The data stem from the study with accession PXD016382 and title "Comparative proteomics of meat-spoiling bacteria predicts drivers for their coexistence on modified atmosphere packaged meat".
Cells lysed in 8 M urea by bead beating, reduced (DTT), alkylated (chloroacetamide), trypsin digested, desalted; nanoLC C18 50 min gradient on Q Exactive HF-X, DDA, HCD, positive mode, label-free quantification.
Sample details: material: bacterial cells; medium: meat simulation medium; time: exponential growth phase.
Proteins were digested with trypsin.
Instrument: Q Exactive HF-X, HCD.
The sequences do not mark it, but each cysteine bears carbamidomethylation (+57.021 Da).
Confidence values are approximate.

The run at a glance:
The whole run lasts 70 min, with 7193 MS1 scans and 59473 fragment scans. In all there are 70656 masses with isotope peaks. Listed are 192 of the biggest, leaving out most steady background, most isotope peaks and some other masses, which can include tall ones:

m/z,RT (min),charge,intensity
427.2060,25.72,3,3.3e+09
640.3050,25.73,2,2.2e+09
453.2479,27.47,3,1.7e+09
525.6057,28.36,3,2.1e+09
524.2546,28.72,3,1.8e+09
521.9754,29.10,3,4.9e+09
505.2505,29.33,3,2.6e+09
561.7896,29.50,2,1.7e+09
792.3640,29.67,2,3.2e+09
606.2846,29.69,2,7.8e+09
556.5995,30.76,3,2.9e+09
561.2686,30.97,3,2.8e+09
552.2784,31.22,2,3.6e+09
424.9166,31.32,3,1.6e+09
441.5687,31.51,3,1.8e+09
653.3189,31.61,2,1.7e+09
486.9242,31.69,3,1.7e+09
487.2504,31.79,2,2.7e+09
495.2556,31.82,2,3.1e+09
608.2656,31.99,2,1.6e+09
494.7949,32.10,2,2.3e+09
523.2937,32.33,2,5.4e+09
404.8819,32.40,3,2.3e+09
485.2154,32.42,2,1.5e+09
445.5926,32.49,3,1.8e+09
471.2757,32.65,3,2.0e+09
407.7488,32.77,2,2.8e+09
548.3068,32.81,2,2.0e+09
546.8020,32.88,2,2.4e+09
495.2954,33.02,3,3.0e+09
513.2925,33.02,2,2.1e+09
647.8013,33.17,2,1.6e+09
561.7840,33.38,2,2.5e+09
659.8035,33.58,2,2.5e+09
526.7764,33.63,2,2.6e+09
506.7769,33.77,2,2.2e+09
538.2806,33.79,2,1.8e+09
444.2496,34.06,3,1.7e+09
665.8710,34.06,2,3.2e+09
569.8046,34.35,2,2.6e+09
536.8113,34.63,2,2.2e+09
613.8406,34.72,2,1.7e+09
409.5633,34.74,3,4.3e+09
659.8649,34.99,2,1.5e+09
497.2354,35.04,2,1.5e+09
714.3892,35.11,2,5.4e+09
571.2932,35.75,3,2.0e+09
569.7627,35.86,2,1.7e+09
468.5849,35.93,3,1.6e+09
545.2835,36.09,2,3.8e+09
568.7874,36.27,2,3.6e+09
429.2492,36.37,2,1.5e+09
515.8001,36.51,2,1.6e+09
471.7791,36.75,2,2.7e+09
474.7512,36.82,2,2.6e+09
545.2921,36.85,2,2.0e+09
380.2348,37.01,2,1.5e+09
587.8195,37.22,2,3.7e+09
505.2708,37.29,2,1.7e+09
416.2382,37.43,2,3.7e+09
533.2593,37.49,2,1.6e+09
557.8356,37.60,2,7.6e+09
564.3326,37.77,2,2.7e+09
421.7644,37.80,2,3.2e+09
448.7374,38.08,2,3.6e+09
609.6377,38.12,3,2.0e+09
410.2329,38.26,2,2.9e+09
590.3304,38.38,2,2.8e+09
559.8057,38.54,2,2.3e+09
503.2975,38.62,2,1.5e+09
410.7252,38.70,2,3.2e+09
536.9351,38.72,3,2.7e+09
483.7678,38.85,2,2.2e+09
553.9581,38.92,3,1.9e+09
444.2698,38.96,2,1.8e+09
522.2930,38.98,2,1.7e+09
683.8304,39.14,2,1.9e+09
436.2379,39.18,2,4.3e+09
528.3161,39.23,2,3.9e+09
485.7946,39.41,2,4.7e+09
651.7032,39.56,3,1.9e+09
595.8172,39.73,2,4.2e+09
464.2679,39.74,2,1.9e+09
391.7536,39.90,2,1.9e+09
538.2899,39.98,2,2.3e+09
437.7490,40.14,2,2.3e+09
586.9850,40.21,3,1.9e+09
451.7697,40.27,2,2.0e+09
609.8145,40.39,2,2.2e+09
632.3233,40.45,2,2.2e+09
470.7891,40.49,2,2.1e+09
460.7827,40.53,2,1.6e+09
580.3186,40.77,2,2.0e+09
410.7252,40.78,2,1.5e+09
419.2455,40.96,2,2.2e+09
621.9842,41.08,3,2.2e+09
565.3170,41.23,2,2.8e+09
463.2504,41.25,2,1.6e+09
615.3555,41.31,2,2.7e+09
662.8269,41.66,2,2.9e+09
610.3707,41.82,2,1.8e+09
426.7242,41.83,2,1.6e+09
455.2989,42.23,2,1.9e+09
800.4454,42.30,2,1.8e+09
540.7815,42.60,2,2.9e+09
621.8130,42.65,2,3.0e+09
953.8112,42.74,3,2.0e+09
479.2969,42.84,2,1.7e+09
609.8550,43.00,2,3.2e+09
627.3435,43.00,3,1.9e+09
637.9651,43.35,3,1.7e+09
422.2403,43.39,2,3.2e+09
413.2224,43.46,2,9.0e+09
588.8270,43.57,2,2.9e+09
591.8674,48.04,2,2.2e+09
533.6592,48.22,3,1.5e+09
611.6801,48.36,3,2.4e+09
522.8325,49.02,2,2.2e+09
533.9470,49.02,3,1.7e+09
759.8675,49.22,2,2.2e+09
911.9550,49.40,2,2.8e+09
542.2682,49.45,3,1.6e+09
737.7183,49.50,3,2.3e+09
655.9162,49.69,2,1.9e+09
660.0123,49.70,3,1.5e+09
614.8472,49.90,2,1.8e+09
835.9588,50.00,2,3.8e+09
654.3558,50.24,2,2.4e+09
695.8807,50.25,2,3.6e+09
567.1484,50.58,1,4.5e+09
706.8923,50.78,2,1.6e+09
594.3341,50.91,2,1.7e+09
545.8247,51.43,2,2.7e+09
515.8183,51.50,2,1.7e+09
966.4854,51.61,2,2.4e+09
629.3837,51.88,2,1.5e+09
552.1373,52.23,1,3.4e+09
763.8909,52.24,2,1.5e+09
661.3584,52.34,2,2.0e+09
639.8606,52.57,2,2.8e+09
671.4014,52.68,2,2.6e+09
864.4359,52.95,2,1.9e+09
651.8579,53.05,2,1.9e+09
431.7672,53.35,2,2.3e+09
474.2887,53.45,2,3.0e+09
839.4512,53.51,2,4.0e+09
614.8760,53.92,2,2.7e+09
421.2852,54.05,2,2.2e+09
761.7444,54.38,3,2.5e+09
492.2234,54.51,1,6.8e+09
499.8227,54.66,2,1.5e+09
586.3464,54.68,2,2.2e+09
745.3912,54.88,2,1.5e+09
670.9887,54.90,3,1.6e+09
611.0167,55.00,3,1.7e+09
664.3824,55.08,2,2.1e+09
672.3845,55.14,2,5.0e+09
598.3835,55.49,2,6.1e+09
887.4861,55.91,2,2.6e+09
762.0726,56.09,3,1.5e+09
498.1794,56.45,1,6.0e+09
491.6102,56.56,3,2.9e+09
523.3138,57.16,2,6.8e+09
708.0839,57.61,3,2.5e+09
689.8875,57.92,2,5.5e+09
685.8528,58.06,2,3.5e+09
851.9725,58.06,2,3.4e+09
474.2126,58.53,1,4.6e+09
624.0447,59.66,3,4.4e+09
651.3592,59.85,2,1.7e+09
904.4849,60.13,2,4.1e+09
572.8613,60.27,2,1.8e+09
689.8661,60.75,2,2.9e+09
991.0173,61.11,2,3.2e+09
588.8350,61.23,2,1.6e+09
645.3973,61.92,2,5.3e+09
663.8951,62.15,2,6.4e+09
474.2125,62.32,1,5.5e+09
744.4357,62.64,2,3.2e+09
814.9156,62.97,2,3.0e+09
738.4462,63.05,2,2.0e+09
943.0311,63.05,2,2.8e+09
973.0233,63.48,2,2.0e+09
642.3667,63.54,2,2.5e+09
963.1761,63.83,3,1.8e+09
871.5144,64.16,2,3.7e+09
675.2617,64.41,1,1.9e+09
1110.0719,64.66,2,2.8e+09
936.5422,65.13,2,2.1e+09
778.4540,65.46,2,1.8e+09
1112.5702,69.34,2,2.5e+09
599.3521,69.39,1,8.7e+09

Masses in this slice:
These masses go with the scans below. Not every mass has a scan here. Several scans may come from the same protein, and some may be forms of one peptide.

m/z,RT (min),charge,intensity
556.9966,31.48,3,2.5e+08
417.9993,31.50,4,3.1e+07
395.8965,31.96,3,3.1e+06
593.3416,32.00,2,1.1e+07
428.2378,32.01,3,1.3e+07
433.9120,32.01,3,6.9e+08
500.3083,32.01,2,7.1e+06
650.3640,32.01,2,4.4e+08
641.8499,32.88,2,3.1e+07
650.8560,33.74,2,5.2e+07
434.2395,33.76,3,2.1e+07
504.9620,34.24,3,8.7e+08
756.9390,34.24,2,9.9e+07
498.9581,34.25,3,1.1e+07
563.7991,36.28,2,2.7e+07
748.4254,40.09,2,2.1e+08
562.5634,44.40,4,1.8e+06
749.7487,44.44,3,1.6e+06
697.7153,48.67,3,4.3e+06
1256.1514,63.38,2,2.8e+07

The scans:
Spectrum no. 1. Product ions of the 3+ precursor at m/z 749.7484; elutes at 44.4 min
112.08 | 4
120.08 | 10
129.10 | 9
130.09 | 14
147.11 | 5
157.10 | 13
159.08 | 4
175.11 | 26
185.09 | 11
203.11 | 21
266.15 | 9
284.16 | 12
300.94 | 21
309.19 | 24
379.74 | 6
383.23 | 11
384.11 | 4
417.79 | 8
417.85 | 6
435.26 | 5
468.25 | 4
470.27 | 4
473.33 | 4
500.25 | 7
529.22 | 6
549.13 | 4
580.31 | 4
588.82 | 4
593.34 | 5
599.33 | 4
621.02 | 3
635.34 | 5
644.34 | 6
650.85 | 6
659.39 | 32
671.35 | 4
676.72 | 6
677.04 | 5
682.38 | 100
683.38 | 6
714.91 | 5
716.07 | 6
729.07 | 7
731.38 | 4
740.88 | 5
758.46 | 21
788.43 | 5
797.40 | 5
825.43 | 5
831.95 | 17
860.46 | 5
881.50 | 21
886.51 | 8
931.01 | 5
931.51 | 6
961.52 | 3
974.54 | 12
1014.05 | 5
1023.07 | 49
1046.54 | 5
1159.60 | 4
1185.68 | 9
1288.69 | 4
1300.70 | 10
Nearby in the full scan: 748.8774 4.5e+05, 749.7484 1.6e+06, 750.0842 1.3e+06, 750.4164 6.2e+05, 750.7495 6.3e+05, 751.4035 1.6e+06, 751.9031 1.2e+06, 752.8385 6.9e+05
Ranked matches: {"TTPSVVSFKN(deam)GEIQVGEVAKR": 0.99}
From: Chaperone protein DnaK (dnaK, A0A7Z8G4H6)
Identified fragments: imm(F) (120.08) | VG-CO internal (129.10) | VG internal (157.10) | a2 (175.11) | b2-H2O (185.09) | b2 (203.11) | PSV-H2O internal (266.15) | PSV internal (284.16) | y7²⁺ (379.74) | PSVV internal (383.23) | y8-NH3²⁺ (435.26) | b5-H2O (468.25) | y4 (473.33) | y11²⁺ (593.34) | y12²⁺ (650.85) | y6 (659.39) | y19³⁺ (682.38) | y13²⁺ (714.91) | y20³⁺ (716.07) | y7 (758.46) | y14²⁺ (788.43) | y15²⁺ (831.95) | y16²⁺ (881.50) | y8 (886.51) | y17²⁺ (931.01) | y17²⁺ iso1 (931.51) | y18²⁺ (974.54) | y19-H2O²⁺ (1014.05) | y19²⁺ (1023.07) | y11 (1185.68) | y12 (1300.70)

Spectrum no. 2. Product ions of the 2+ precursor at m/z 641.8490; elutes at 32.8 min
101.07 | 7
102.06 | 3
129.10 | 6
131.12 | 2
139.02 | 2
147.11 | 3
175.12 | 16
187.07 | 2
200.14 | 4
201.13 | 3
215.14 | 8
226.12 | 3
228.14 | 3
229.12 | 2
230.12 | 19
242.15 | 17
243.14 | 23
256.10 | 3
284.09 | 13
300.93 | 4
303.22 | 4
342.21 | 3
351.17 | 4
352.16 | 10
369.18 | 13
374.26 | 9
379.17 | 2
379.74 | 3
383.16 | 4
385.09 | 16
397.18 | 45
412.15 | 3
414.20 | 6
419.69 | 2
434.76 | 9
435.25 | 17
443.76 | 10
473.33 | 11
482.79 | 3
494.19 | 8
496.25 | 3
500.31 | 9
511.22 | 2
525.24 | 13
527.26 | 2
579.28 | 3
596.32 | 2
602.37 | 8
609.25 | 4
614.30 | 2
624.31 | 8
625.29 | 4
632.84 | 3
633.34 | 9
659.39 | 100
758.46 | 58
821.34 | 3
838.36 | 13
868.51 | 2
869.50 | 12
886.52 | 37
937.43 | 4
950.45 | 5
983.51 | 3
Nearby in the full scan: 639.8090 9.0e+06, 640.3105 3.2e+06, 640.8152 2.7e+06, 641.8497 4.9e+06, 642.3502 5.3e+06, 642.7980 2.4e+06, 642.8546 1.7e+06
Compared with scan 1, the neutral mass is about 964.54 Da lighter. Recurring here: scan 1's y4, y6, y7, y7²⁺ and y8.
Ranked matches: {"N(-nh3)GEIQVGEVAKR": 0.70}
From: Chaperone protein DnaK (dnaK, A0A7Z8G4H6), if the peptide is right
Identified fragments: imm(Q) (101.07) | imm(E) (102.06) | y1 (175.12) | GE internal (187.07) | AK internal (200.14) | EV-CO internal (201.13) | EI-CO internal (215.14) | QV internal (228.14) | EV internal (229.12) | IQ internal (242.15) | EI internal (243.14) | a3 (256.10) | b3 (284.09) | y2 (303.22) | a4 (369.18) | y3 (374.26) | b4-H2O (379.17) | y7²⁺ (379.74) | b4 (397.18) | QVGE internal (414.20) | y8-H2O²⁺ (434.76) | y8-NH3²⁺ (435.25) | y8²⁺ (443.76) | y4 (473.33) | y9²⁺ (500.31) | b5 (525.24) | y5 (602.37) | b6 (624.31) | precursor-H2O²⁺ (632.84) | precursor-NH3²⁺ (633.34) | y6 (659.39) | y7 (758.46) | y8-H2O (868.51) | y8-NH3 (869.50) | y8 (886.52)

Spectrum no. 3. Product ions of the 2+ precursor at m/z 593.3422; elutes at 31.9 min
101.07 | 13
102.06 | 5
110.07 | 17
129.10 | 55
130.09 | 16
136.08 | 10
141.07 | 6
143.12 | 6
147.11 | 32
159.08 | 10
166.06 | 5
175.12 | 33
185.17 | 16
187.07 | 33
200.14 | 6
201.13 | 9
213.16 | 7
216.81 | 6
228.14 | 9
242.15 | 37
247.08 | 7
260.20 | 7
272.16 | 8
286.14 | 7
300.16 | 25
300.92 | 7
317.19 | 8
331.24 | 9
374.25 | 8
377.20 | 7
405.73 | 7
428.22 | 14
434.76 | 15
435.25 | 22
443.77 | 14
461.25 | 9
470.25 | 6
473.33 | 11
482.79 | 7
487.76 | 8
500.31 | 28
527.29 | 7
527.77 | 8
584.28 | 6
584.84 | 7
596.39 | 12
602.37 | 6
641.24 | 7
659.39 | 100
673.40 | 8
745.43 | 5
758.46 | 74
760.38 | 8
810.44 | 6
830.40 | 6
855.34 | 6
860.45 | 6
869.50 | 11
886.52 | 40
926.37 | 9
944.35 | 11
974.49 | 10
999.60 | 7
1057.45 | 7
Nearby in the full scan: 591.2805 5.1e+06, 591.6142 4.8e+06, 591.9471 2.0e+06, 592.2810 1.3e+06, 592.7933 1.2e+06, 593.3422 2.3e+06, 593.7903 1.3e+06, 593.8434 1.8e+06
Relative to scan 1, the neutral mass is about 1061.55 Da lighter. Recurring here: that scan's y4, y6, y7 and y8. Shifted by that mass, divided by the ion's charge: that scan's y18²⁺ to 443.77 (y8²⁺ here).
Ranked matches: {"GEIQVGEVAKR": 0.99}
From: Chaperone protein DnaK (dnaK, A0A7Z8G4H6)
Identified fragments: imm(Q) (101.07) | imm(E) (102.06) | a2 (159.08) | y1 (175.12) | b2 (187.07) | AK internal (200.14) | QV internal (228.14) | IQ internal (242.15) | a3 (272.16) | VGE internal (286.14) | b3 (300.16) | y3 (374.25) | b4 (428.22) | y8-H2O²⁺ (434.76) | y8-NH3²⁺ (435.25) | y8²⁺ (443.77) | y4 (473.33) | y9²⁺ (500.31) | b5 (527.29) | precursor-NH3²⁺ (584.84) | y5 (602.37) | y6 (659.39) | y7 (758.46) | y8-NH3 (869.50) | y8 (886.52) | y9 (999.60)

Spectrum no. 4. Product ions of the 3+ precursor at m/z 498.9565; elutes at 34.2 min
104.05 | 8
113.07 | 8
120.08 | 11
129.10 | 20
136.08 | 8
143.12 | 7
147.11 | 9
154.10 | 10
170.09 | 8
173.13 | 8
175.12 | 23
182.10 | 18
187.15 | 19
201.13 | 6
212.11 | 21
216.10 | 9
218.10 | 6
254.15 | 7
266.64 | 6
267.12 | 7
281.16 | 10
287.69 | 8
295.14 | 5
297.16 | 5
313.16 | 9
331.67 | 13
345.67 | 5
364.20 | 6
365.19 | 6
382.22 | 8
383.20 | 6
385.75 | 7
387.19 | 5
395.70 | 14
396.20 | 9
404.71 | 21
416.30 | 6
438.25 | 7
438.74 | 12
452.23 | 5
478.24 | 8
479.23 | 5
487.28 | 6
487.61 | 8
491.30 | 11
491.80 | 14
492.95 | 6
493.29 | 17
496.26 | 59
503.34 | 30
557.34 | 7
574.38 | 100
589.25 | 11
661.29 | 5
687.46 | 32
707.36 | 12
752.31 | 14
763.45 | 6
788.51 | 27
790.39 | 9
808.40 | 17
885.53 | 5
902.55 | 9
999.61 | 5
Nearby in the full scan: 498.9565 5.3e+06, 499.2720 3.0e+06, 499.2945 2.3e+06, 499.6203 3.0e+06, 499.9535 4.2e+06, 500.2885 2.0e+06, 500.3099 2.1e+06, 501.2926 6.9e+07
Ranked matches: {"QAVT(-h2o)NPNTIASIKR": 0.80}
From: Chaperone protein DnaK (dnaK, A0A7Z8G4H6), if the peptide is right
Identified fragments: SI-CO internal (173.13) | y1 (175.12) | b2-H2O (182.10) | SI internal (201.13) | NP internal (212.11) | NT internal (216.10) | AVT(-h2o) internal (254.15) | b3-H2O (281.16) | y5²⁺ (287.69) | T(-h2o)NP internal (295.14) | VT(-h2o)N internal (297.16) | PNT internal (313.16) | b4-H2O (364.20) | b4-NH3 (365.19) | b4 (382.22) | y7-H2O²⁺ (385.75) | y3 (416.30) | b5-H2O (478.24) | b5-NH3 (479.23) | y9-H2O²⁺ (491.30) | y9-NH3²⁺ (491.80) | precursor-H2O³⁺ (492.95) | precursor-NH3³⁺ (493.29) | b5 (496.26) | y4 (503.34) | y5 (574.38) | y6 (687.46) | b7 (707.36) | y7 (788.51) | b8-H2O (790.39) | y8-NH3 (885.53) | y8 (902.55) | y9 (999.61)

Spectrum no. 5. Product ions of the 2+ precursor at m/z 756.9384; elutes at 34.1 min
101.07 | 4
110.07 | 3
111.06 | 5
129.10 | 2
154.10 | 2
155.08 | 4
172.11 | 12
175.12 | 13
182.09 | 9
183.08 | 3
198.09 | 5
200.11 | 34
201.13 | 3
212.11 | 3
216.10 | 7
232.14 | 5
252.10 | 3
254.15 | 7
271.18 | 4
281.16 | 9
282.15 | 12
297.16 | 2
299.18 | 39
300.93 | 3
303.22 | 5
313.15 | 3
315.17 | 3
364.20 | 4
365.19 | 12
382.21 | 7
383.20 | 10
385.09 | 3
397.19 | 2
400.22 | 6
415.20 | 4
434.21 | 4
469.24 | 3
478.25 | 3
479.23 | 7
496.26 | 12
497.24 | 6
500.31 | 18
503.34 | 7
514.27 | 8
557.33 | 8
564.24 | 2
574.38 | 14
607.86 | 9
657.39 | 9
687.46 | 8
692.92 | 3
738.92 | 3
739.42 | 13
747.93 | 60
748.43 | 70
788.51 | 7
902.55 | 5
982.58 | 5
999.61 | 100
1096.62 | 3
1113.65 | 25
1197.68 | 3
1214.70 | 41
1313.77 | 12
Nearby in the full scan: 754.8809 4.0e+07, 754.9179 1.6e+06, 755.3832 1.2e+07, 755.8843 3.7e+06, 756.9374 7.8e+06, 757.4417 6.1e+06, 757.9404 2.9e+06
Ranked matches: {"QAVTNPNTIASIKR": 0.99}
From: Chaperone protein DnaK (dnaK, A0A7Z8G4H6)
Identified fragments: a1 (101.07) | a2 (172.11) | y1 (175.12) | b2-H2O (182.09) | b2-NH3 (183.08) | TN-H2O internal (198.09) | b2 (200.11) | VT internal (201.13) | NP internal (212.11) | TN internal (216.10) | a3 (271.18) | b3-H2O (281.16) | b3-NH3 (282.15) | VTN-H2O internal (297.16) | b3 (299.18) | y2 (303.22) | TNP internal (313.15) | VTN internal (315.17) | b4-H2O (382.21) | b4-NH3 (383.20) | b4 (400.22) | b5-H2O (496.26) | b5-NH3 (497.24) | y9²⁺ (500.31) | y4 (503.34) | b5 (514.27) | y10²⁺ (557.33) | y5 (574.38) | y11²⁺ (607.86) | y12²⁺ (657.39) | y6 (687.46) | precursor-H2O²⁺ (747.93) | precursor-NH3²⁺ (748.43) | y7 (788.51) | y8 (902.55) | y9-NH3 (982.58) | y9 (999.61) | y10-NH3 (1096.62) | y10 (1113.65) | y11-NH3 (1197.68) | y11 (1214.70) | y12 (1313.77)

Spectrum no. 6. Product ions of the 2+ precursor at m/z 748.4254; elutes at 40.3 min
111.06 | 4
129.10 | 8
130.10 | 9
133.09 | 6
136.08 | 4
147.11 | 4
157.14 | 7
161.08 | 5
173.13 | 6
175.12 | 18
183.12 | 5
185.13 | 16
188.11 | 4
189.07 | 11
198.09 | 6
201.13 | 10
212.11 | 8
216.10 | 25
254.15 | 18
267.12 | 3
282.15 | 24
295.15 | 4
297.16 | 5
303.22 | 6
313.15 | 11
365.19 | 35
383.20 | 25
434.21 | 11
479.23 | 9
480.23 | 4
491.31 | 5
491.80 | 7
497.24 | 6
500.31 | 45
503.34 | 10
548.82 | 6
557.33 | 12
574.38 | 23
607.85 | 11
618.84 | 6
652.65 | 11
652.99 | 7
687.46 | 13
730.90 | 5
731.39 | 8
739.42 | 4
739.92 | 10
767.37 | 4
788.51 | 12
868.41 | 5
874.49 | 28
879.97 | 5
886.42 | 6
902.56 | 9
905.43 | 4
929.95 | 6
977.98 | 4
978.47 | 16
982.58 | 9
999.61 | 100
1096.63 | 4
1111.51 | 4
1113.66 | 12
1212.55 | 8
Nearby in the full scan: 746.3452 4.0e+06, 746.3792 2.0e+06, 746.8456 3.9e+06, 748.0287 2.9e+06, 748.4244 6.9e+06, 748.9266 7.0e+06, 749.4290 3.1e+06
Compared with scan 5, this peptide measures about 17.03 Da lighter. Recurring here: that scan's y6, y7, y8, y9, y9²⁺, y10, y10²⁺ and y11²⁺. Moved by the same mass: that scan's b3 to 282.15, b4 to 383.20, b5 to 497.24.
Ranked matches: {"(pyro)-QAVTNPNTIASIKR": 0.99}
From: Chaperone protein DnaK (dnaK, A0A7Z8G4H6)
Identified fragments: IA-CO internal (157.14) | VT-CO internal (173.13) | y1 (175.12) | VT-H2O internal (183.12) | IA internal (185.13) | TN-CO internal (188.11) | TN-H2O internal (198.09) | VT internal (201.13) | NP internal (212.11) | TN internal (216.10) | a3 (254.15) | b3 (282.15) | TNP-H2O internal (295.15) | y2 (303.22) | TNP internal (313.15) | b4-H2O (365.19) | b4 (383.20) | b5-H2O (479.23) | y9-NH3²⁺ (491.80) | b5 (497.24) | y9²⁺ (500.31) | y4 (503.34) | y10-NH3²⁺ (548.82) | y10²⁺ (557.33) | y5 (574.38) | y11²⁺ (607.85) | y6 (687.46) | precursor-H2O²⁺ (739.42) | precursor-NH3²⁺ (739.92) | y7 (788.51) | y8 (902.56) | y9-NH3 (982.58) | y9 (999.61) | y10-NH3 (1096.63) | y10 (1113.66)

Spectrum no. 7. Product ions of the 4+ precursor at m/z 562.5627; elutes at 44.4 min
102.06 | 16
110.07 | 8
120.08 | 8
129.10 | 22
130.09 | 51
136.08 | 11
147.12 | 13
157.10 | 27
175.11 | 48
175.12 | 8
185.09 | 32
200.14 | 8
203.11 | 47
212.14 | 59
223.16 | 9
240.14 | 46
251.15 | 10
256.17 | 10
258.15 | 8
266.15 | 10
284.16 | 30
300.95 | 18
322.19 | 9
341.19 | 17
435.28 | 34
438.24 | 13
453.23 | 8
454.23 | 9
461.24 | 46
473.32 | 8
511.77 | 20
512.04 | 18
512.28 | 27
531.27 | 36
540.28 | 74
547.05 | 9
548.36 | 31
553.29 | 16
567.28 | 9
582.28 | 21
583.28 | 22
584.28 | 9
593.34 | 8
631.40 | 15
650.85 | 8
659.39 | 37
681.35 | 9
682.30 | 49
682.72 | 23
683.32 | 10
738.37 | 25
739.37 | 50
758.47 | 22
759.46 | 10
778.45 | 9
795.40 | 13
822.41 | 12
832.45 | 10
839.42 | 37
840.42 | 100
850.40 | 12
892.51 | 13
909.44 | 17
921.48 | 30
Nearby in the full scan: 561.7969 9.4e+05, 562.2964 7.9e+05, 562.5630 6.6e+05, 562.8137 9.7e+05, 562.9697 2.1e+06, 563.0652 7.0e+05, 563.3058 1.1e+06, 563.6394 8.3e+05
Same neutral mass as scan 1, in a different charge state and at about the same time. Recurring here: that scan's b2, y4, y6, y7, y11²⁺ and y12²⁺.
Ranked matches: {"TTPSVVSFKN(deam)GEIQVGEVAKR": 0.85}
From: Chaperone protein DnaK (dnaK, A0A7Z8G4H6)
Identified fragments: imm(E) (102.06) | imm(F) (120.08) | a2 (175.11) | y1 (175.12) | b2-H2O (185.09) | b2 (203.11) | y4 (473.32) | y19⁴⁺ (512.04) | y19⁴⁺ iso1 (512.28) | y11²⁺ (593.34) | y12²⁺ (650.85) | y6 (659.39) | y7 (758.47)

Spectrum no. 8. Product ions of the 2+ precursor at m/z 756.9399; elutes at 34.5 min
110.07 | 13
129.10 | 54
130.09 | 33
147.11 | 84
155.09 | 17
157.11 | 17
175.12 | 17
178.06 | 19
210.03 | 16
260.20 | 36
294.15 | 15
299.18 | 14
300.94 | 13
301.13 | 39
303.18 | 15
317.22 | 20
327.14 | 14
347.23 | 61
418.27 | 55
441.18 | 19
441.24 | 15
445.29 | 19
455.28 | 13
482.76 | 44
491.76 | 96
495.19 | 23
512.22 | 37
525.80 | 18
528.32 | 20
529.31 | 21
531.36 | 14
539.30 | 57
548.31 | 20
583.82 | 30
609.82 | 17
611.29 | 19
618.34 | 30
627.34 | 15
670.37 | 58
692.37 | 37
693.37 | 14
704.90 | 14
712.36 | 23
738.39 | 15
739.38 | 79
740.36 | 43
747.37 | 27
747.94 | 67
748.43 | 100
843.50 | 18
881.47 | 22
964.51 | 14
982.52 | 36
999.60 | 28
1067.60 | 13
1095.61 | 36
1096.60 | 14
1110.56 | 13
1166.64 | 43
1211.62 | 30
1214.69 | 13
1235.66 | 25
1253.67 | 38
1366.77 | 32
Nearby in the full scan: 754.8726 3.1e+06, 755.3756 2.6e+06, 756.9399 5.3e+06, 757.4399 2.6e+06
Ranked matches: {"RQAVTNPNTIASIK": 0.99}
From: Chaperone protein DnaK (dnaK, A0A7Z8G4H6)
Identified fragments: y1-H2O (129.10) | y1-NH3 (130.09) | y1 (147.11) | y2 (260.20) | QAV internal (299.18) | y3 (347.23) | y4 (418.27) | b8²⁺ (441.24) | b4 (455.28) | b9-H2O²⁺ (482.76) | b9²⁺ (491.76) | y5 (531.36) | b5-NH3 (539.30) | b10²⁺ (548.31) | b11²⁺ (583.82) | b12-H2O²⁺ (618.34) | b12²⁺ (627.34) | b6 (670.37) | precursor-H2O²⁺ (747.94) | precursor-NH3²⁺ (748.43) | y8 (843.50) | b8 (881.47) | b9-H2O (964.51) | b9 (982.52) | b10 (1095.61) | b11 (1166.64) | b12-H2O (1235.66) | b12 (1253.67) | b13 (1366.77)

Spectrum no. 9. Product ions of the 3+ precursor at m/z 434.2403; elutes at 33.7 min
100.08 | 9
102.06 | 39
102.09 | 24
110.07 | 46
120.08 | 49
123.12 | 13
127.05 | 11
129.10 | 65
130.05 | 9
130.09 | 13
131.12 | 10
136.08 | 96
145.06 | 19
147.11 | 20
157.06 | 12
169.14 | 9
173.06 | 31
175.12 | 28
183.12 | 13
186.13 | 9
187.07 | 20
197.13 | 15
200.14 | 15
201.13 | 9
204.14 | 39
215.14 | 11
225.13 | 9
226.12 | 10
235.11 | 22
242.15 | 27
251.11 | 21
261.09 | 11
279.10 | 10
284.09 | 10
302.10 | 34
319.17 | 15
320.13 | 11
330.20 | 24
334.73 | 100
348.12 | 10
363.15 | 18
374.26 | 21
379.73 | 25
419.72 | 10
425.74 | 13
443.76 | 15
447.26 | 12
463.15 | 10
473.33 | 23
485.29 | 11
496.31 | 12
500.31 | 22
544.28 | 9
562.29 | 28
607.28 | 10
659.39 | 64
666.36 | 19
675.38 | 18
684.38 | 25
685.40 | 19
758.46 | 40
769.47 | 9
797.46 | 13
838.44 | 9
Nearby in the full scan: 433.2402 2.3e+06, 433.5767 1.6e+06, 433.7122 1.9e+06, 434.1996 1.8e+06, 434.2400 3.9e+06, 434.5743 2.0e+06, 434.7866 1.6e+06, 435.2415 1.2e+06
Compared with scan 7, this peptide measures about 946.52 Da lighter. Shared peaks include scan 7's y1, y4, y6 and y7.
Ranked matches: {"N(deam)GEIQVGEVAKR": 0.98}
From: Chaperone protein DnaK (dnaK, A0A7Z8G4H6)
Identified fragments: imm(E) (102.06) | a2 (145.06) | b2 (173.06) | y1 (175.12) | b3-H2O (284.09) | b3 (302.10) | y6²⁺ (330.20) | y3 (374.26) | y7²⁺ (379.73) | y8²⁺ (443.76) | y4 (473.33) | y9²⁺ (500.31) | y6 (659.39) | y7 (758.46)

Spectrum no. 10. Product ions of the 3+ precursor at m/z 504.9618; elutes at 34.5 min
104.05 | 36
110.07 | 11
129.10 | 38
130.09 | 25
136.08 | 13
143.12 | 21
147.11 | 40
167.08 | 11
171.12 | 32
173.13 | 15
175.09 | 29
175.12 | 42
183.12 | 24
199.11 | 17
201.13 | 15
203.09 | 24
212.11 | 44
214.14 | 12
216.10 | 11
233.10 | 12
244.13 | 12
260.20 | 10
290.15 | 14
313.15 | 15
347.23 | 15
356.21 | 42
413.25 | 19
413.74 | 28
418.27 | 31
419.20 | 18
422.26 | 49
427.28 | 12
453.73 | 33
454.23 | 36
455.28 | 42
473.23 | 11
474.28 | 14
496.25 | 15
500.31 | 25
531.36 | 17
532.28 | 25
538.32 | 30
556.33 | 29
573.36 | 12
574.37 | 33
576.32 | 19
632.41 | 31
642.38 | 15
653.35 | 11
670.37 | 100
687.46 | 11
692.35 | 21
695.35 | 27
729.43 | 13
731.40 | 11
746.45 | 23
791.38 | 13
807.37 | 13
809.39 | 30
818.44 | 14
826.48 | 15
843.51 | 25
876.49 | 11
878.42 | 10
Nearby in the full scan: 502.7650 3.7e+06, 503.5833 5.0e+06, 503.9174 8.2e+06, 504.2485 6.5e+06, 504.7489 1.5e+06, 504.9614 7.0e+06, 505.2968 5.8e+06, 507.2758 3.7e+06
The same neutral mass as scan 8, in a different charge state and at about the same time. Recurring here: that scan's b4, b6, y1, y2, y3, y4, y5 and y8.
Ranked matches: {"RQAVTNPNTIASIK": 0.99}
From: Chaperone protein DnaK (dnaK, A0A7Z8G4H6)
Identified fragments: y1-H2O (129.10) | y1-NH3 (130.09) | y1 (147.11) | y4-NH3²⁺ (201.13) | y2 (260.20) | y3 (347.23) | b3 (356.21) | y8-H2O²⁺ (413.25) | y8-NH3²⁺ (413.74) | y4 (418.27) | y8²⁺ (422.26) | a4 (427.28) | b4 (455.28) | y5 (531.36) | b5-H2O (538.32) | b5 (556.33) | y6 (632.41) | a6 (642.38) | b6-NH3 (653.35) | b6 (670.37) | y7-NH3 (729.43) | y7 (746.45) | y8-NH3 (826.48) | y8 (843.51)
Another precursor seems to contribute: TPNYLEDR/2 at m/z 504.25, with y1 (175.12) | b2 (199.11) | y2 (290.15) | b3 (313.15) | y3 (419.20) | y4 (532.28) | y5 (695.35) | y6 (809.39)

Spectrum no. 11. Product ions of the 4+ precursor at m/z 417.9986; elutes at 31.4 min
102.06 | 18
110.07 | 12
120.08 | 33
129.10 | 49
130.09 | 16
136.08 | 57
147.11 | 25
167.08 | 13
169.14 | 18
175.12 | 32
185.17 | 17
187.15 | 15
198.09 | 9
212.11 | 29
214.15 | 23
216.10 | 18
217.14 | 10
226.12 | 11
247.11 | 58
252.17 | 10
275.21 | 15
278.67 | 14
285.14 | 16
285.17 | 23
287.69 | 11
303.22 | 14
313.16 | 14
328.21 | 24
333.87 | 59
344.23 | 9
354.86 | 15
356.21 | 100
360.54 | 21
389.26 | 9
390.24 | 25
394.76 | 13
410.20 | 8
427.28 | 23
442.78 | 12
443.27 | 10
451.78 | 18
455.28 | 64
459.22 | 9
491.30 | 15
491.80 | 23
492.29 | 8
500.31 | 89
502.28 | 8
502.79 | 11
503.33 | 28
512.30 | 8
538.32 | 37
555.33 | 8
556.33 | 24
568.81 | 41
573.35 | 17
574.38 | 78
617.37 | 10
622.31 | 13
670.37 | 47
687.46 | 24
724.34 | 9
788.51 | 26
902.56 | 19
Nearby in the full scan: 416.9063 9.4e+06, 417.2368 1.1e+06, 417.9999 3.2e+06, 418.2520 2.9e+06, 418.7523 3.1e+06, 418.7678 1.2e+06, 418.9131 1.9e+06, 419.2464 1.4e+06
Compared with scan 8, the neutral mass is about 156.10 Da heavier. Shared peaks include that scan's b4 and b6. Moved by the same mass: scan 8's y1 to 303.22 (y2 here), y3 to 503.33 (y4 here), y4 to 574.38 (y5 here), y5 to 687.46 (y6 here).
Ranked matches: {"RQAVTNPNTIASIKR": 0.99}
From: Chaperone protein DnaK (dnaK, A0A7Z8G4H6)
Identified fragments: y1 (175.12) | TN-H2O internal (198.09) | NP internal (212.11) | TN internal (216.10) | y4²⁺ (252.17) | b5²⁺ (278.67) | b2 (285.17) | y5²⁺ (287.69) | y2 (303.22) | TNP internal (313.16) | a3 (328.21) | y9³⁺ (333.87) | y6²⁺ (344.23) | b3 (356.21) | y7²⁺ (394.76) | a4 (427.28) | y8-H2O²⁺ (442.78) | y8-NH3²⁺ (443.27) | y8²⁺ (451.78) | b4 (455.28) | y9-H2O²⁺ (491.30) | y9-NH3²⁺ (491.80) | y9²⁺ (500.31) | y4 (503.33) | b5-H2O (538.32) | b5 (556.33) | y5 (574.38) | b6 (670.37) | y6 (687.46) | y7 (788.51) | y8 (902.56)

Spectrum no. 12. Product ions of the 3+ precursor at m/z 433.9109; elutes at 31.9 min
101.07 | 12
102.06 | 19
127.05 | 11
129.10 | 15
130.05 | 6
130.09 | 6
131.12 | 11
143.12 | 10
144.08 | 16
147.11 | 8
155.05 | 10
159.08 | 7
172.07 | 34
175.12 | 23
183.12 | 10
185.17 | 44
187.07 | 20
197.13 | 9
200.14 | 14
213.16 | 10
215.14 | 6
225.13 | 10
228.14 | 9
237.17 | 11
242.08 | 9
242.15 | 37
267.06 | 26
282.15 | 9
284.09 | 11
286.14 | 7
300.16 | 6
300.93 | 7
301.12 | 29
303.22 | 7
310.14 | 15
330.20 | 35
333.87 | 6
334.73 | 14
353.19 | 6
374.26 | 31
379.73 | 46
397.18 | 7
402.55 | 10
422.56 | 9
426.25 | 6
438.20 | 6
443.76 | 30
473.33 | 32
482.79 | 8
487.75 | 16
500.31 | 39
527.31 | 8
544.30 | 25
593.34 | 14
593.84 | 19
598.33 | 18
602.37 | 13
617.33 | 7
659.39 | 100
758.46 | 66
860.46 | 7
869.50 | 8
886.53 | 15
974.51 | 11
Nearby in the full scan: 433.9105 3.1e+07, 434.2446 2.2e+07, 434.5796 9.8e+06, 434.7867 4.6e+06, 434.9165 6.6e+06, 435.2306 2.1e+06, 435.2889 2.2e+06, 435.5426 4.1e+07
Against scan 9, the neutral mass is about 0.99 Da lighter. Shared peaks include scan 9's y3, y4, y6, y6²⁺, y7, y7²⁺, y8²⁺ and y9²⁺. Moved by the same mass: that scan's b2 to 172.07, b3 to 301.12.
Ranked matches: {"NGEIQVGEVAKR": 0.99}
From: Chaperone protein DnaK (dnaK, A0A7Z8G4H6)
Identified fragments: imm(Q) (101.07) | imm(E) (102.06) | a2 (144.08) | b2-NH3 (155.05) | GE-CO internal (159.08) | b2 (172.07) | y1 (175.12) | GE internal (187.07) | AK internal (200.14) | QV internal (228.14) | y4²⁺ (237.17) | IQ internal (242.15) | GEI-H2O internal (282.15) | b3-NH3 (284.09) | VGE internal (286.14) | GEI internal (300.16) | b3 (301.12) | y2 (303.22) | y6²⁺ (330.20) | y9³⁺ (333.87) | y3 (374.26) | y7²⁺ (379.73) | b4-NH3 (397.18) | y8²⁺ (443.76) | y4 (473.33) | y9²⁺ (500.31) | y11²⁺ (593.34) | y5 (602.37) | y6 (659.39) | y7 (758.46) | y8-NH3 (869.50) | y8 (886.53)

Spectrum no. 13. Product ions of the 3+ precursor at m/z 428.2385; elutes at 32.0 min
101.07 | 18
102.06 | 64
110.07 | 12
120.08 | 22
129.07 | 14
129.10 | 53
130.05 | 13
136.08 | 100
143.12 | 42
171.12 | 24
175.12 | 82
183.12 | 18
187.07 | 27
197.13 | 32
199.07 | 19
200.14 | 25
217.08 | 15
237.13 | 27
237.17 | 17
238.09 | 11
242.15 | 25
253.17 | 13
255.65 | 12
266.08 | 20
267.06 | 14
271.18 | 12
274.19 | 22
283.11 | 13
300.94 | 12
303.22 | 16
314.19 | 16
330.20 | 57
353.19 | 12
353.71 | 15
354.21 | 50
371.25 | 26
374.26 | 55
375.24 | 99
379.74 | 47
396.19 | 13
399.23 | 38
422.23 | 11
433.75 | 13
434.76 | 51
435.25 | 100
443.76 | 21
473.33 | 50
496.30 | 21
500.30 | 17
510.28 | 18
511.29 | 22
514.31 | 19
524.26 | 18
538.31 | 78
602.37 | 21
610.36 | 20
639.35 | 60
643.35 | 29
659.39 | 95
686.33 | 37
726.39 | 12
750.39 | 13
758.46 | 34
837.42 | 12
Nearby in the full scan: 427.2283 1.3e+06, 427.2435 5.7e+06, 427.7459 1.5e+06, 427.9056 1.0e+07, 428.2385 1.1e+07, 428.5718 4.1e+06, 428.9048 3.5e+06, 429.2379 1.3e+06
Compared with scan 12, this peptide measures about 17.02 Da lighter. Recurring here: that scan's y4²⁺, y5, y6, y6²⁺, y7, y7²⁺, y8²⁺ and y9²⁺.
Ranked matches: {"N(-nh3)GEIQVGEVAKR": 0.70}
From: Chaperone protein DnaK (dnaK, A0A7Z8G4H6), if the peptide is right
Identified fragments: imm(Q) (101.07) | imm(E) (102.06) | y1 (175.12) | y4²⁺ (237.17) | b3-H2O (266.08) | b3-NH3 (267.06) | y2 (303.22) | y6²⁺ (330.20) | y3 (374.26) | y7²⁺ (379.74) | precursor-H2O³⁺ (422.23) | y8-H2O²⁺ (434.76) | y8-NH3²⁺ (435.25) | y8²⁺ (443.76) | y4 (473.33) | y9²⁺ (500.30) | y5 (602.37) | y6 (659.39) | y7 (758.46)

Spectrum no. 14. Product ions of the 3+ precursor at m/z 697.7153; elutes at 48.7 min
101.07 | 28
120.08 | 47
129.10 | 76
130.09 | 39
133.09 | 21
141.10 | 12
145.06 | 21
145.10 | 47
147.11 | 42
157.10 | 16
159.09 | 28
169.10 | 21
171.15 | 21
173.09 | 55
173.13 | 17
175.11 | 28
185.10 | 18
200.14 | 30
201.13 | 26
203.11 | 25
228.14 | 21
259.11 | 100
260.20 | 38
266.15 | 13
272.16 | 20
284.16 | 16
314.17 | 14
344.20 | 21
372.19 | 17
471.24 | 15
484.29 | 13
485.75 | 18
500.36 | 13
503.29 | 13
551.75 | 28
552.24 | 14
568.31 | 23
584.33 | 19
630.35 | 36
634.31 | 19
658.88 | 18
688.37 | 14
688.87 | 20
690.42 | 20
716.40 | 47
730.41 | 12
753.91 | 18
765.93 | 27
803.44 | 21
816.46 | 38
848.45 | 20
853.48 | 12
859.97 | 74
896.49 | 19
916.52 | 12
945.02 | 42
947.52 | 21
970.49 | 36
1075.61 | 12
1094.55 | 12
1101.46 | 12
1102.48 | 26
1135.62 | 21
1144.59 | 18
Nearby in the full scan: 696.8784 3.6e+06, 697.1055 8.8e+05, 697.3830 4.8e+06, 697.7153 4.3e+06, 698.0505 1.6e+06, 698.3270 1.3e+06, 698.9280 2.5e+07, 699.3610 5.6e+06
Against scan 1, this peptide measures about 156.10 Da lighter. The peaks in common include that scan's b2. Shifted by that mass, divided by the ion's charge: scan 1's y6 to 503.29 (y5 here), y12 to 1144.59 (y11 here), y15²⁺ to 753.91 (y14²⁺ here), y16²⁺ to 803.44 (y15²⁺ here), y18²⁺ to 896.49 (y17²⁺ here).
Ranked matches: {"TTPSVVSFKN(deam)GEIQVGEVAK": 0.85}
From: Chaperone protein DnaK (dnaK, A0A7Z8G4H6)
Identified fragments: imm(Q) (101.07) | imm(F) (120.08) | y1-H2O (129.10) | y1-NH3 (130.09) | y1 (147.11) | a2 (175.11) | b2-H2O (185.10) | y2-H2O (200.14) | y2-NH3 (201.13) | b2 (203.11) | PSV-H2O internal (266.15) | a3 (272.16) | PSV internal (284.16) | y5 (503.29) | y18³⁺ (630.35) | y14²⁺ (753.91) | y15²⁺ (803.44) | y17²⁺ (896.49) | y18²⁺ (945.02) | y11 (1144.59)

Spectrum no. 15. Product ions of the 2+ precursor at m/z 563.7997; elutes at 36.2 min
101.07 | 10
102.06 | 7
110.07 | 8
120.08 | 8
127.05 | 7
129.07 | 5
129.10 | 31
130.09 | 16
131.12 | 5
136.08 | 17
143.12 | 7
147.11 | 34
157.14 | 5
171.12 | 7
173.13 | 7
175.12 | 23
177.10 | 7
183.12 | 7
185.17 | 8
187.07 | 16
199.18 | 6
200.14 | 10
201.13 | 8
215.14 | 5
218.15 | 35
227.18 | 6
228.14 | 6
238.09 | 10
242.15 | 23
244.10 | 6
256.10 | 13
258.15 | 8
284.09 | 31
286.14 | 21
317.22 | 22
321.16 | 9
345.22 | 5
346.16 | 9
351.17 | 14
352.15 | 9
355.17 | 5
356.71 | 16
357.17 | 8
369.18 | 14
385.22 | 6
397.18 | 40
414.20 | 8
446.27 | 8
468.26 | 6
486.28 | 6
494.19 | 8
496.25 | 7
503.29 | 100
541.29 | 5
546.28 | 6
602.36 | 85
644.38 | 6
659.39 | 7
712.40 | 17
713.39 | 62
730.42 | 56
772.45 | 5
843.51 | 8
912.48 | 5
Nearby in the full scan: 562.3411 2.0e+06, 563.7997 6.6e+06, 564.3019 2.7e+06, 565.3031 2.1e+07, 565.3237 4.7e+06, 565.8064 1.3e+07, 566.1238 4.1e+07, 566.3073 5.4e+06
Ranked matches: {"N(-nh3)GEIQVGEVAK": 0.70}
From: Chaperone protein DnaK (dnaK, A0A7Z8G4H6), if the peptide is right
Identified fragments: imm(Q) (101.07) | imm(E) (102.06) | a2 (127.05) | y1-H2O (129.10) | y1-NH3 (130.09) | VA-CO internal (143.12) | y1 (147.11) | VA internal (171.12) | GE internal (187.07) | y2-H2O (200.14) | y2-NH3 (201.13) | y2 (218.15) | QV internal (228.14) | IQ internal (242.15) | a3 (256.10) | b3 (284.09) | VGE internal (286.14) | y3 (317.22) | y7-H2O²⁺ (356.71) | a4 (369.18) | VGEV internal (385.22) | b4 (397.18) | QVGE internal (414.20) | y4 (446.27) | y5 (503.29) | y6 (602.36) | y7-H2O (712.40) | y7-NH3 (713.39) | y7 (730.42) | y8 (843.51)

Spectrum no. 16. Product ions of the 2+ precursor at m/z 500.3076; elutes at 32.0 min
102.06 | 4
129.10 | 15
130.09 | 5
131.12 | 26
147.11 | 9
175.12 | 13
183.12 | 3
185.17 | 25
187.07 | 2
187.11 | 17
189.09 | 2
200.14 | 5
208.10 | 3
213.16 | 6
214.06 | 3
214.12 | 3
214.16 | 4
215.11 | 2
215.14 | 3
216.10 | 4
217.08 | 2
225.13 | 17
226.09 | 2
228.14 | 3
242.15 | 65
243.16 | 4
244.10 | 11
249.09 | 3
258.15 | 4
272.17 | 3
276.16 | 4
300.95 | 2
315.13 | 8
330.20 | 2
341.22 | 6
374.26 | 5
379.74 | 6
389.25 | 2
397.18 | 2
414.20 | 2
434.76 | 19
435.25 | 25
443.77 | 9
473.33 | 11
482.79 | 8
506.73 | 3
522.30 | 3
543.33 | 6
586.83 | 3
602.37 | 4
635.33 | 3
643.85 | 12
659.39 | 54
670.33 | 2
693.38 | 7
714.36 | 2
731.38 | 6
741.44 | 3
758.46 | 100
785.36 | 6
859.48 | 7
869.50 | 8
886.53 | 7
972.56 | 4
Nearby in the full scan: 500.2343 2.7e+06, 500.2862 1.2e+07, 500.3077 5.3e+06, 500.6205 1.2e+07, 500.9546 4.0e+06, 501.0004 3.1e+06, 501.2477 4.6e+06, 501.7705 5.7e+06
Relative to scan 3, this peptide measures about 186.07 Da lighter. The two peak together, so the shorter may have broken off the longer in the ion source. Recurring here: that scan's y1, y3, y4, y5, y6, y7, y8 and y8²⁺. Moved by the same mass: that scan's b4 to 242.15 (b2 here), b5 to 341.22 (b3 here).
Ranked matches: {"IQVGEVAKR": 0.99}
From: Chaperone protein DnaK (dnaK, A0A7Z8G4H6)
Identified fragments: imm(E) (102.06) | y1 (175.12) | GE internal (187.07) | AK internal (200.14) | a2 (214.16) | b2-NH3 (225.13) | QV internal (228.14) | b2 (242.15) | y6²⁺ (330.20) | b3 (341.22) | y3 (374.26) | y7²⁺ (379.74) | QVGE internal (414.20) | y8-H2O²⁺ (434.76) | y8-NH3²⁺ (435.25) | y8²⁺ (443.77) | y4 (473.33) | y5 (602.37) | y6 (659.39) | y7-NH3 (741.44) | y7 (758.46) | y8-NH3 (869.50) | y8 (886.53)

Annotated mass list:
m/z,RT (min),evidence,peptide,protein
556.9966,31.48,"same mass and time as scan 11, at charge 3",RQAVTNPNTIASIKR,dnaK
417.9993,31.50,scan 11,RQAVTNPNTIASIKR,dnaK
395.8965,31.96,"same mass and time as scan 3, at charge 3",GEIQVGEVAKR,dnaK
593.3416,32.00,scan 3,GEIQVGEVAKR,dnaK
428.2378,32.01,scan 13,N(-nh3)GEIQVGEVAKR (uncertain),"dnaK, if the peptide is right"
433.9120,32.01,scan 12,NGEIQVGEVAKR,dnaK
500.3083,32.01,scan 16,IQVGEVAKR,dnaK
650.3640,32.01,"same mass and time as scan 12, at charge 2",NGEIQVGEVAKR,dnaK
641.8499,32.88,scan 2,N(-nh3)GEIQVGEVAKR (uncertain),"dnaK, if the peptide is right"
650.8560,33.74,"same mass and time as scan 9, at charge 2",N(deam)GEIQVGEVAKR,dnaK
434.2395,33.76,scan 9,N(deam)GEIQVGEVAKR,dnaK
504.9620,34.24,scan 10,RQAVTNPNTIASIK,dnaK
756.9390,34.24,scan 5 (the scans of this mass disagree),QAVTNPNTIASIKR,dnaK
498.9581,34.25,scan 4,QAVT(-h2o)NPNTIASIKR (uncertain),"dnaK, if the peptide is right"
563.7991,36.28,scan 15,N(-nh3)GEIQVGEVAK (uncertain),"dnaK, if the peptide is right"
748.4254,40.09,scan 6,(pyro)-QAVTNPNTIASIKR,dnaK
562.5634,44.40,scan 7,TTPSVVSFKN(deam)GEIQVGEVAKR,dnaK
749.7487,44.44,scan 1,TTPSVVSFKN(deam)GEIQVGEVAKR,dnaK
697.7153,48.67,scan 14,TTPSVVSFKN(deam)GEIQVGEVAK,dnaK
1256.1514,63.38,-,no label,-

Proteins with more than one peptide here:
- Scans 1, 3, 5, 6, 7, 8, 9, 10, 11, 12, 14 and 16: 8 peptides of Chaperone protein DnaK (dnaK, A0A7Z8G4H6). These scans cover residues 35-69 of its 608 residues. Scans 2, 4, 13 and 15 may belong here too.